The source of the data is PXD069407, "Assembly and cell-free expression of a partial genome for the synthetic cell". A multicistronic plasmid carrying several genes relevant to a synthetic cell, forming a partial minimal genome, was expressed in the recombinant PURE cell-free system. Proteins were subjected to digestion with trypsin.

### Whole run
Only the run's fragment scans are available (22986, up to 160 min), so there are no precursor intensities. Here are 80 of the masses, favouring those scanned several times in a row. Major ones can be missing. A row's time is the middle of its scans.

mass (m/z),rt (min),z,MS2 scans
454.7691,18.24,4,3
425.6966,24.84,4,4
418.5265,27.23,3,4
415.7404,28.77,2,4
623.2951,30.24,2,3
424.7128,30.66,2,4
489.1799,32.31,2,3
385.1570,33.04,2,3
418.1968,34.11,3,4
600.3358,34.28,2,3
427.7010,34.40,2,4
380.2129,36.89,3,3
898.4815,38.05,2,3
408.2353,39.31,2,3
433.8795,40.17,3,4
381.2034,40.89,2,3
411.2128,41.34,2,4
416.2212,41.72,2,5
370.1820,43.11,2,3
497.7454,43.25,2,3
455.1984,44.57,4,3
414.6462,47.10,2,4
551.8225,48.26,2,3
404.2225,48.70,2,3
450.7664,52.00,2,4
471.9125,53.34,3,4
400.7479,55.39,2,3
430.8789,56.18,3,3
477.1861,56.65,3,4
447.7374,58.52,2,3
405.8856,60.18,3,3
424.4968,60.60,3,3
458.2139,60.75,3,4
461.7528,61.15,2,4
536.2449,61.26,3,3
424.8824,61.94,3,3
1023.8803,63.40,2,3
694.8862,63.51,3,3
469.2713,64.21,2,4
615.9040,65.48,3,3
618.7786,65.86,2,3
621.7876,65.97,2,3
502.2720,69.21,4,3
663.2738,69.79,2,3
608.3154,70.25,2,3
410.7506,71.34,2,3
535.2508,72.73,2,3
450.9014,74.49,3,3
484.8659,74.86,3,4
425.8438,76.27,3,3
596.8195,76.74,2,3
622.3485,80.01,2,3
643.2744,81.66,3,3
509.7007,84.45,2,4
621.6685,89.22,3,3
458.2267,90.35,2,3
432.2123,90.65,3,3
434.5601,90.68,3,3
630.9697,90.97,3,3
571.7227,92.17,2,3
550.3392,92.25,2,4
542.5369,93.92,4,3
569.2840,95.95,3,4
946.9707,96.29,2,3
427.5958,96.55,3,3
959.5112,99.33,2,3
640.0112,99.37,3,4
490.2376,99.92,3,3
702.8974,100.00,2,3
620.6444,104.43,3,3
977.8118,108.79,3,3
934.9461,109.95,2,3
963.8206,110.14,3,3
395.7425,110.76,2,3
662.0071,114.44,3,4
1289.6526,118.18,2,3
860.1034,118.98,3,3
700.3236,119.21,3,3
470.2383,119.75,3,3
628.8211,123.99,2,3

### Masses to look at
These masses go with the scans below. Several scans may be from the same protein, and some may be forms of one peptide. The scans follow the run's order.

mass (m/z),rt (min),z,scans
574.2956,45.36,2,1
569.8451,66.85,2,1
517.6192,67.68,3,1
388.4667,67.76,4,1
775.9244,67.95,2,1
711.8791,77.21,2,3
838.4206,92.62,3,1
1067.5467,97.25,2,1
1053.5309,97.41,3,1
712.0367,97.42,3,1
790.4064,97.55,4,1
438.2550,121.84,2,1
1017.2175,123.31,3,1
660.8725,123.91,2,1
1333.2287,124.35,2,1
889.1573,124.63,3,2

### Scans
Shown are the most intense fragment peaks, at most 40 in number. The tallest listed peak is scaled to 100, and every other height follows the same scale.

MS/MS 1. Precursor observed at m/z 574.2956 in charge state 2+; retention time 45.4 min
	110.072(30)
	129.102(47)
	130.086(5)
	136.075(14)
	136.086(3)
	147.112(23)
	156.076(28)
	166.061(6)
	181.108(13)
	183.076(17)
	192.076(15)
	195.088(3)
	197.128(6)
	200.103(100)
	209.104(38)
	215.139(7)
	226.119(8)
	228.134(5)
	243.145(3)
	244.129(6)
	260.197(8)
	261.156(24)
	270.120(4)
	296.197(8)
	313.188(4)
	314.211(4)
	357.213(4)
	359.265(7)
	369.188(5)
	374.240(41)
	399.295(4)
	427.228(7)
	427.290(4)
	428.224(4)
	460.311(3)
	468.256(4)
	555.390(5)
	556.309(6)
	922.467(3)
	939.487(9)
Suggested sequence: AHGTIAEVVNH
Probability: 99%
Could also be: none
Peak labels:
110.072  imm(H)
156.076  y1
181.108  a2
209.104  b2
270.120  y2
313.188  internal VVN
369.188  y3
468.256  y4
922.467  y9-NH3
939.487  y9

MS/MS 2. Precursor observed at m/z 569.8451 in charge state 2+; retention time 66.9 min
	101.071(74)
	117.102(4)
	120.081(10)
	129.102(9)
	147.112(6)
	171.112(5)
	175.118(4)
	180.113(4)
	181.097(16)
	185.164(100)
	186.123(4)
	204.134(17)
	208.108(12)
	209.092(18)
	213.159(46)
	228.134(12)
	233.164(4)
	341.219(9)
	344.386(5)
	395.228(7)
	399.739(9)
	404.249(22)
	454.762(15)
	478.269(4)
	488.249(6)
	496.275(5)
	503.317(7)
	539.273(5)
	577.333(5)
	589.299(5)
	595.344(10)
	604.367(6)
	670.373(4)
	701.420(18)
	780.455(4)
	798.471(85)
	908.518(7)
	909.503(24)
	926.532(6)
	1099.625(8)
Suggested sequence: IVQPPTVTVGK
Probability: 99%
Could also be: none
Peak labels:
101.071  imm(Q)
129.102  y1-H2O
147.112  y1
185.164  a2
186.123  y2-H2O
204.134  y2
213.159  b2
228.134  internal VQ
341.219  b3
395.228  internal PPTV
399.739  y8 2+
404.249  y4
454.762  y9-H2O 2+
496.275  internal PPTVT
503.317  y5
595.344  internal PPTVTV
604.367  y6
701.420  y7
780.455  y8-H2O
798.471  y8
908.518  y9-H2O
909.503  y9-NH3
926.532  y9

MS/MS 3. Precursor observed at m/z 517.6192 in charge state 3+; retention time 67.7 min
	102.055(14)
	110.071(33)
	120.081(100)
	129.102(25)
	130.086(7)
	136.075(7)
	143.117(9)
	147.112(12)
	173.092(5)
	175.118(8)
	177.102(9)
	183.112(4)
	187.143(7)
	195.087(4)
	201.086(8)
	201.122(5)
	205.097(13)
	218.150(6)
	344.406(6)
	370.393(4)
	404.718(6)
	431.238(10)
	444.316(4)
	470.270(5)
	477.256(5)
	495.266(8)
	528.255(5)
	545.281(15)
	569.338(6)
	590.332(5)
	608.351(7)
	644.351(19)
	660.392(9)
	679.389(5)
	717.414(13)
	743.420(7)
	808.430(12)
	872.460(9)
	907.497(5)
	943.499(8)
Suggested sequence: KAHGTIAEVVNHFK
Probability: 99%
Could also be: none
Peak labels:
102.055  imm(E)
110.071  imm(H)
120.081  imm(F)
129.102  y1-H2O
130.086  y1-NH3
147.112  y1
173.092  internal AE-CO
183.112  b2-NH3
195.087  internal HG
201.086  internal AE
404.718  b8 2+
431.238  y3
477.256  b5-H2O
495.266  b5
528.255  y4-NH3
545.281  y4
590.332  b6-H2O
608.351  b6
644.351  y5
679.389  b7
743.420  y6
808.430  b8
872.460  y7
907.497  b9
943.499  y8

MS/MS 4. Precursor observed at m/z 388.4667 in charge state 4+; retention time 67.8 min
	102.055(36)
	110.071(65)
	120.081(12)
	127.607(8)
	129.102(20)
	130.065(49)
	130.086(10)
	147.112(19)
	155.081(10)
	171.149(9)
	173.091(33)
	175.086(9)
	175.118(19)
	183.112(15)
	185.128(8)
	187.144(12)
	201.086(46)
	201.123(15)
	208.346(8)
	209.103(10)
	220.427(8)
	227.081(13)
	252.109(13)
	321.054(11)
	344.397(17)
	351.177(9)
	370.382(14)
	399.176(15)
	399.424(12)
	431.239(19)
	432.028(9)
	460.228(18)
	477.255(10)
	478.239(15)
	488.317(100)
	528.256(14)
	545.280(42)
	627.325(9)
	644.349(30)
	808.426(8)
The same neutral mass as scan 3, in a different charge state and at about the same time. Shared peaks include scan 3's b8, y1, y3, y4 and y5.
Suggested sequence: KAHGTIAEVVNHFK
Probability: 90%
Could also be: none
Peak labels:
102.055  imm(E)
110.071  imm(H)
120.081  imm(F)
129.102  y1-H2O
130.086  y1-NH3
147.112  y1
183.112  b2-NH3
351.177  internal VNH
399.176  internal NHF
431.239  y3
477.255  b5-H2O
478.239  b5-NH3
528.256  y4-NH3
545.280  y4
627.325  y5-NH3
644.349  y5
808.426  b8

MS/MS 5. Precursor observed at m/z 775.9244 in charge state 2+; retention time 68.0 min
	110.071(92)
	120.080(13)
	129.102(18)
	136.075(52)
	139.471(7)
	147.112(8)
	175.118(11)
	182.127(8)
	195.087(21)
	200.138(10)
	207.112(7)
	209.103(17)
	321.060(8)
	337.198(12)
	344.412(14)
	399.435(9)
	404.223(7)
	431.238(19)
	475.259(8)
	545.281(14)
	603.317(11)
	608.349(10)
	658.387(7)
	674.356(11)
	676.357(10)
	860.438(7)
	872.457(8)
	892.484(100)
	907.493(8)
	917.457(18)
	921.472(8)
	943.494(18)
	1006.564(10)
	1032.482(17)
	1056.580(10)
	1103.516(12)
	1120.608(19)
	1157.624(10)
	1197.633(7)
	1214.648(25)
The same neutral mass as scan 3, in a different charge state and at about the same time. Shared peaks include scan 3's b6, b9, y1, y3, y4, y7 and y8.
Suggested sequence: KAHGTIAEVVNHFK
Probability: 99%
Could also be: none
Peak labels:
110.071  imm(H)
120.080  imm(F)
129.102  y1-H2O
147.112  y1
182.127  b2-H2O
195.087  internal HG
200.138  b2
209.103  internal AH
337.198  b3
431.238  y3
545.281  y4
608.349  b6
676.357  y12 2+
872.457  y7
907.493  b9
943.494  y8
1006.564  b10
1056.580  y9
1120.608  b11
1157.624  y10
1214.648  y11

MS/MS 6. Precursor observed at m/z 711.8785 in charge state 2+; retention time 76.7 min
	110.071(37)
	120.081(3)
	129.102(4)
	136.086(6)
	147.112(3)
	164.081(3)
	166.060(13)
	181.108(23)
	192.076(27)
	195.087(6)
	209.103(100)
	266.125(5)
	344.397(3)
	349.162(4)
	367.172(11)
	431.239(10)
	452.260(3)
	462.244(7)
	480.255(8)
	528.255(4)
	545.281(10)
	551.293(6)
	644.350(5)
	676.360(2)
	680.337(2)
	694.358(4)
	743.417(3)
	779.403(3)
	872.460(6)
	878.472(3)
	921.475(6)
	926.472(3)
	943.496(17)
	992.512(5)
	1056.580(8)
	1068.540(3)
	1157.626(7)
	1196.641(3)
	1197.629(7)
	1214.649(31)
Compared with scan 5, the neutral mass is about 128.09 Da lighter. Shared peaks include that scan's y3, y4, y7, y8, y9, y10, y11 and y12 2+. Moved by the same mass: that scan's b3 to 209.103 (b2 here), b6 to 480.255 (b5 here), b9 to 779.403 (b8 here), b10 to 878.472 (b9 here), b11 to 992.512 (b10 here).
Suggested sequence: AHGTIAEVVNHFK
Probability: 99%
Could also be: none
Peak labels:
110.071  imm(H)
120.081  imm(F)
129.102  y1-H2O
147.112  y1
181.108  a2
195.087  internal HG
209.103  b2
266.125  b3
349.162  b4-H2O
367.172  b4
431.239  y3
452.260  a5
462.244  b5-H2O
480.255  b5
528.255  y4-NH3
545.281  y4
551.293  b6
644.350  y5
676.360  y12 2+
680.337  b7
743.417  y6
779.403  b8
872.460  y7
878.472  b9
926.472  y8-NH3
943.496  y8
992.512  b10
1056.580  y9
1157.626  y10
1196.641  y11-H2O
1197.629  y11-NH3
1214.649  y11

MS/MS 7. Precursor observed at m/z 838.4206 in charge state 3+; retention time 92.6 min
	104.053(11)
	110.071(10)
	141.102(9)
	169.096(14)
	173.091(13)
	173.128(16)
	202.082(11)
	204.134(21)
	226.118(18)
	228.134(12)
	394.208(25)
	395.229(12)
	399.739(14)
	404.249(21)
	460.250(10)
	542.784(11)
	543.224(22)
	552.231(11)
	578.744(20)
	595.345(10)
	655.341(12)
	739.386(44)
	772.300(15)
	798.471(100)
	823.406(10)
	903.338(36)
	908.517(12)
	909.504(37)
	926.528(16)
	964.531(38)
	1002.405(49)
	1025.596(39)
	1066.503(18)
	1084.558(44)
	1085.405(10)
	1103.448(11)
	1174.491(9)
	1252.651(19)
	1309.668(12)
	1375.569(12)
Against scan 2, this peptide measures about 1374.56 Da heavier. Shared peaks include that scan's y2, y4, y8, y8 2+ and y9.
Suggested sequence: HQNNYDMVTASNIVQPPTVTVGK
Probability: 99%
Could also be: none
Peak labels:
104.053  imm(M)
110.071  imm(H)
173.091  internal TA
202.082  internal SN
204.134  y2
226.118  internal QP
228.134  internal NI
395.229  internal PPTV
399.739  y8 2+
404.249  y4
543.224  b9-H2O 2+
552.231  b9 2+
578.744  b10-H2O 2+
595.345  internal PPTVTV
772.300  b6
798.471  y8
903.338  b7
908.517  y9-H2O
909.504  y9-NH3
926.528  y9
1002.405  b8
1025.596  y10
1103.448  b9
1174.491  b10
1375.569  b12

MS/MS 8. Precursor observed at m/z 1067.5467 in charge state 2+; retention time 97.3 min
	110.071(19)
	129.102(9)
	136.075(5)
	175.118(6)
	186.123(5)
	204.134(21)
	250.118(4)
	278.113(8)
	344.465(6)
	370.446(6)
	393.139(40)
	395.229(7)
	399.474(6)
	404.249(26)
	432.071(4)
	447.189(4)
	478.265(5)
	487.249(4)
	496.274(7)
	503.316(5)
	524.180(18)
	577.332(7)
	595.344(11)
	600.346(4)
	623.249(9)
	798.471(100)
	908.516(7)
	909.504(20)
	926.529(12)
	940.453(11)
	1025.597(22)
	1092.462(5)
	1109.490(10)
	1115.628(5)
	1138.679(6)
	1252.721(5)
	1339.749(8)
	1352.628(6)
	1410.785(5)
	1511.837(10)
Against scan 7, the neutral mass is about 379.16 Da lighter. Shared peaks include that scan's y2, y4, y8, y9 and y10. Moved by the same mass: scan 7's b6 to 393.139 (b3 here), b7 to 524.180 (b4 here), b8 to 623.249 (b5 here).
Suggested sequence: NYDMVTASNIVQPPTVTVGK
Probability: 99%
Could also be: none
Peak labels:
129.102  y1-H2O
136.075  imm(Y)
186.123  y2-H2O
204.134  y2
250.118  a2
278.113  b2
393.139  b3
395.229  internal PPTV
404.249  y4
447.189  internal DMVT
496.274  internal PPTVT
503.316  y5
524.180  b4
595.344  internal PPTVTV
623.249  b5
798.471  y8
908.516  y9-H2O
909.504  y9-NH3
926.529  y9
1025.597  y10
1092.462  b10-NH3
1109.490  b10
1138.679  y11
1252.721  y12
1339.749  y13
1410.785  y14
1511.837  y15

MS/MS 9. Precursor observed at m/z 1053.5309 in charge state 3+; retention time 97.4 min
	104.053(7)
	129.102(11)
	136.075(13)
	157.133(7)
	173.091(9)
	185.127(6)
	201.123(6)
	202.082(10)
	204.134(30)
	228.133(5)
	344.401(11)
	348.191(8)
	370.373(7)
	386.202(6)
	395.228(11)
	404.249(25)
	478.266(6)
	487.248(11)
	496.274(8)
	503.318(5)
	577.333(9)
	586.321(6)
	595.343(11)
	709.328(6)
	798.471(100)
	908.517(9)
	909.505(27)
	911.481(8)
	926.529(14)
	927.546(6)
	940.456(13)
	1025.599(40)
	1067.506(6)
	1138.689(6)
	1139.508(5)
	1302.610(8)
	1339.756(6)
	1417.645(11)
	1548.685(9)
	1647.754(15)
Compared with scan 7, this peptide measures about 645.33 Da heavier. The peaks in common include that scan's y2, y4, y8, y9 and y10. Shifted by that mass: that scan's b6 to 1417.645 (b12 here), b7 to 1548.685 (b13 here), b8 to 1647.754 (b14 here).
Suggested sequence: AIYIANHQNNYDMVTASNIVQPPTVTVGK
Probability: 90%
Could also be: none
Peak labels:
104.053  imm(M)
129.102  y1-H2O
136.075  imm(Y)
157.133  a2
173.091  internal TA
185.127  b2
201.123  internal VT
202.082  internal SN
204.134  y2
228.133  internal NI
348.191  b3
386.202  internal ASNI
395.228  internal PPTV
404.249  y4
496.274  internal PPTVT
503.318  y5
595.343  internal PPTVTV
709.328  b12 2+
798.471  y8
908.517  y9-H2O
909.505  y9-NH3
911.481  b8
926.529  y9
1025.599  y10
1067.506  b19 2+
1138.689  y11
1302.610  b11
1339.756  y13
1417.645  b12
1548.685  b13
1647.754  b14

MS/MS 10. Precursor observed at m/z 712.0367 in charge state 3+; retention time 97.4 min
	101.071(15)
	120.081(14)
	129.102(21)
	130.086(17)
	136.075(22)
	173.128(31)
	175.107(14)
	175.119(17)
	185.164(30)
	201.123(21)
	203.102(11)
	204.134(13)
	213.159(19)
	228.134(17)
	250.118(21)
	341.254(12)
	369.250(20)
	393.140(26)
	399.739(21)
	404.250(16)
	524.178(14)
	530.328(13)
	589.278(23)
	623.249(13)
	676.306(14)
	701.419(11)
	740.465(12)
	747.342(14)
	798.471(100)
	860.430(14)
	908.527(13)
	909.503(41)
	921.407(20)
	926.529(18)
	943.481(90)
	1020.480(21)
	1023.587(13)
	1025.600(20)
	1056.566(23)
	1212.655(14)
Same neutral mass as scan 8, at another charge and at about the same time. The peaks in common include that scan's b3, b4, b5, y2, y4, y8, y9 and y10.
Suggested sequence: NYDMVTASNIVQPPTVTVGK
Probability: 90%
Could also be: none
Peak labels:
101.071  imm(Q)
129.102  y1-H2O
130.086  y1-NH3
136.075  imm(Y)
173.128  internal VT-CO
185.164  internal IV-CO
201.123  internal VT
204.134  y2
213.159  internal IV
228.134  internal NI
250.118  a2
393.140  b3
399.739  y8 2+
404.250  y4
524.178  b4
623.249  b5
701.419  y7
798.471  y8
908.527  y9-H2O
909.503  y9-NH3
926.529  y9
1025.600  y10

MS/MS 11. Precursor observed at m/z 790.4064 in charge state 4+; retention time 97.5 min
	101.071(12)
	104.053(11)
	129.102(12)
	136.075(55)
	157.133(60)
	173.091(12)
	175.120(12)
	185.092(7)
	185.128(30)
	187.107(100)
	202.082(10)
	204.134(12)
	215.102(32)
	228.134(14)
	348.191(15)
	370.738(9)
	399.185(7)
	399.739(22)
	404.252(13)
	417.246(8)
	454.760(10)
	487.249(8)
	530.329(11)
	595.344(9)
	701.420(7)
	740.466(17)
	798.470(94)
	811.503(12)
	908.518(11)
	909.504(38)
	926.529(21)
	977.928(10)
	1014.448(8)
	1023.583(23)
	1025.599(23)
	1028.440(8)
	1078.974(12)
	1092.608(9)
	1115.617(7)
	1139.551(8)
The same neutral mass as scan 9, at another charge and at about the same time. Shared peaks include scan 9's b2, b3, y2, y4, y8, y9 and y10.
Suggested sequence: AIYIANHQNNYDMVTASNIVQPPTVTVGK
Probability: 90%
Could also be: none
Peak labels:
101.071  imm(Q)
104.053  imm(M)
129.102  y1-H2O
136.075  imm(Y)
157.133  a2
173.091  internal TA
185.128  b2
187.107  y2-NH3
202.082  internal SN
204.134  y2
228.134  internal NI
348.191  b3
399.739  y8 2+
404.252  y4
454.760  y9-H2O 2+
595.344  internal PPTVTV
701.420  y7
798.470  y8
908.518  y9-H2O
909.504  y9-NH3
926.529  y9
1025.599  y10
1139.551  b10

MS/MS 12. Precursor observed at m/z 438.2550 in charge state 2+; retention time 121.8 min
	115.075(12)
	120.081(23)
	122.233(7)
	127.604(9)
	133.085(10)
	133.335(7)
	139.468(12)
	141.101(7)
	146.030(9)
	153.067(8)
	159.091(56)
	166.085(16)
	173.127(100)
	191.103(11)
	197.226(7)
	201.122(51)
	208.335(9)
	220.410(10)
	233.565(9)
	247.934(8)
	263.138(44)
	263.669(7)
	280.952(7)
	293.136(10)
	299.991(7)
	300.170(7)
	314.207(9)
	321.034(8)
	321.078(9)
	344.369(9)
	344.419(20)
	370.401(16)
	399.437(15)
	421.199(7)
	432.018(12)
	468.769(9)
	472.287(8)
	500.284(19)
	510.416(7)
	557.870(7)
Suggested sequence: SLLWIPF
Probability: 95%
Could also be: none
Peak labels:
120.081  imm(F)
159.091  imm(W)
166.085  y1
173.127  a2
201.122  b2
263.138  y2
300.170  internal LW
314.207  b3
472.287  a4
500.284  b4

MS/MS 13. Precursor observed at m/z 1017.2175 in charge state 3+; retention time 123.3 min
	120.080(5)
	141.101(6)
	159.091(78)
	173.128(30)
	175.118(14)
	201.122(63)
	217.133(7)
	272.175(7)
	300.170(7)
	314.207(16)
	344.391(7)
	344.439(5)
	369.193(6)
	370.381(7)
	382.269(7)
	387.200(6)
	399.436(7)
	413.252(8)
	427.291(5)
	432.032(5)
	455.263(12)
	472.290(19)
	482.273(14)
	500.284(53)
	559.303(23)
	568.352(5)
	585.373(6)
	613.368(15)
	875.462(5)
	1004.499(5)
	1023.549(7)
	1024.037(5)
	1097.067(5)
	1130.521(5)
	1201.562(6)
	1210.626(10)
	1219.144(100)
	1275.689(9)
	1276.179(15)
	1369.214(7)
Against scan 12, this peptide measures about 2174.14 Da heavier. The peaks in common include scan 12's b2, b3 and b4.
Suggested sequence: SLLWIPFFGQLYWLTGNLLIDRNNR
Probability: 90%
Could also be: none
Peak labels:
120.080  imm(F)
159.091  imm(W)
173.128  a2
175.118  y1
201.122  b2
272.175  internal LW-CO
300.170  internal LW
314.207  b3
413.252  internal LLW
472.290  a4
482.273  b4-H2O
500.284  b4
559.303  y4
585.373  a5
613.368  b5
1023.549  y17 2+
1097.067  y18 2+
1210.626  y20-NH3 2+
1219.144  y20 2+
1275.689  y21 2+

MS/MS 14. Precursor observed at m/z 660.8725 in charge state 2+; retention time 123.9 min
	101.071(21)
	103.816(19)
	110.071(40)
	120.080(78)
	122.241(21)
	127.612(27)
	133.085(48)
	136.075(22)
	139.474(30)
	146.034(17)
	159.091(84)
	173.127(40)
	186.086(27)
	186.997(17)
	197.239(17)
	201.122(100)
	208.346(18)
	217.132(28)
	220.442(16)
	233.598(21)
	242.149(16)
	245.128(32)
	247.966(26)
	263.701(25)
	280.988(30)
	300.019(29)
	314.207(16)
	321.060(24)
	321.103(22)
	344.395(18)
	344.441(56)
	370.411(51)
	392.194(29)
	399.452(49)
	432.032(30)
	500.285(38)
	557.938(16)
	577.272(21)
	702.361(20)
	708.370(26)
Against scan 12, the neutral mass is about 445.23 Da heavier. Recurring here: that scan's b2, b3 and b4. Moved by the same mass: that scan's y2 to 708.370 (y6 here).
Suggested sequence: SLLWIPFFGQL
Probability: 60%
Could also be: none
Peak labels:
101.071  imm(Q)
120.080  imm(F)
159.091  imm(W)
173.127  a2
201.122  b2
242.149  y2-H2O
314.207  b3
392.194  internal PFF
500.285  b4
708.370  y6

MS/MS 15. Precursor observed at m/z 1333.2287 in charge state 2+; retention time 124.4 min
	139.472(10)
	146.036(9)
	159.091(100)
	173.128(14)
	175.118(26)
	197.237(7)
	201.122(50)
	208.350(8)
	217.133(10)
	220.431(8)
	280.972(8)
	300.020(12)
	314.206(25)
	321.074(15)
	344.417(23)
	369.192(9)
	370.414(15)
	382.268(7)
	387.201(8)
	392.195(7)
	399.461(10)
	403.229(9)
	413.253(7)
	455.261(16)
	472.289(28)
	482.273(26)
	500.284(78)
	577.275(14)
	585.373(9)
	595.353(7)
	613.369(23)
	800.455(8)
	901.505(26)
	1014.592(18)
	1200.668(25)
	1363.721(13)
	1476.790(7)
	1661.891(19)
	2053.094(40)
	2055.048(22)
Against scan 13, this peptide measures about 384.19 Da lighter. Shared peaks include scan 13's b2, b3, b4, b5 and y1.
Suggested sequence: SLLWIPFFGQLYWLTGNLLIDR
Probability: 99%
Could also be: none
Peak labels:
159.091  imm(W)
173.128  a2
175.118  y1
201.122  b2
314.206  b3
392.195  internal PFF
403.229  y3
413.253  internal LLW
472.289  a4
482.273  b4-H2O
500.284  b4
577.275  internal PFFGQ
585.373  a5
595.353  b5-H2O
613.369  b5
800.455  y7
901.505  y8
1014.592  y9
1200.668  y10
1363.721  y11
1661.891  y14
2053.094  y17

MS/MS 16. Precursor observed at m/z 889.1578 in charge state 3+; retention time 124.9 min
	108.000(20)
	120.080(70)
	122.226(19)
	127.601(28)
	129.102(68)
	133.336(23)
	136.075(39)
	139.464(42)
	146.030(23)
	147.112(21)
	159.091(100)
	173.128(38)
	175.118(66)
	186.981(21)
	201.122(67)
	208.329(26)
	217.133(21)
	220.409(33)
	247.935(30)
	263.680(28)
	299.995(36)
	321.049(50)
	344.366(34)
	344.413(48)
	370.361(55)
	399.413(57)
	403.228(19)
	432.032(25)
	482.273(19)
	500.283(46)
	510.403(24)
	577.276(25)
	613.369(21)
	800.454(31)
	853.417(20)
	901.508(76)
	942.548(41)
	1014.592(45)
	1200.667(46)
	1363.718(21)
The same neutral mass as scan 15, at another charge. Recurring here: scan 15's b5, y1, y3, y7, y8, y9, y10 and y11.
Suggested sequence: SLLWIPFFGQLYWLTGNLLIDR
Probability: 90%
Could also be: none
Peak labels:
120.080  imm(F)
136.075  imm(Y)
159.091  imm(W)
173.128  a2
175.118  y1
201.122  b2
403.228  y3
482.273  b4-H2O
500.283  b4
577.276  internal PFFGQ
613.369  b5
800.454  y7
901.508  y8
1014.592  y9
1200.667  y10
1363.718  y11

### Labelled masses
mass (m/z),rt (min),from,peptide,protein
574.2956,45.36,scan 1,AHGTIAEVVNH,plsC
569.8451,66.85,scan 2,IVQPPTVTVGK,plsC
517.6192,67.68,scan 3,KAHGTIAEVVNHFK,plsC
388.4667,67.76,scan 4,KAHGTIAEVVNHFK,plsC
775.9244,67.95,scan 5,KAHGTIAEVVNHFK,plsC
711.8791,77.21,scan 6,AHGTIAEVVNHFK,plsC
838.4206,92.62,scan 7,HQNNYDMVTASNIVQPPTVTVGK,plsC
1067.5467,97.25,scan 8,NYDMVTASNIVQPPTVTVGK,plsC
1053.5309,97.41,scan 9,AIYIANHQNNYDMVTASNIVQPPTVTVGK,plsC
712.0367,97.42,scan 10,NYDMVTASNIVQPPTVTVGK,plsC
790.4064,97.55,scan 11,AIYIANHQNNYDMVTASNIVQPPTVTVGK,plsC
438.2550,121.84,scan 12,SLLWIPF,plsC
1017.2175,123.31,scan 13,SLLWIPFFGQLYWLTGNLLIDRNNR,plsC
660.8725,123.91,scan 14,SLLWIPFFGQL (uncertain),"plsC, if the peptide is right"
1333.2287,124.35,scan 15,SLLWIPFFGQLYWLTGNLLIDR,plsC
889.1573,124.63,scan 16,SLLWIPFFGQLYWLTGNLLIDR,plsC

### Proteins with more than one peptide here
- Scans 1, 2, 3, 4, 5, 6, 7, 8, 9, 10, 11, 12, 13, 15 and 16: 10 peptides of 1-acyl-sn-glycerol-3-phosphate acyltransferase (plsC, P26647, Escherichia coli). These scans cover residues 67-95, 97-121 and 123-136 of its 245 residues. Scan 14 may belong here too.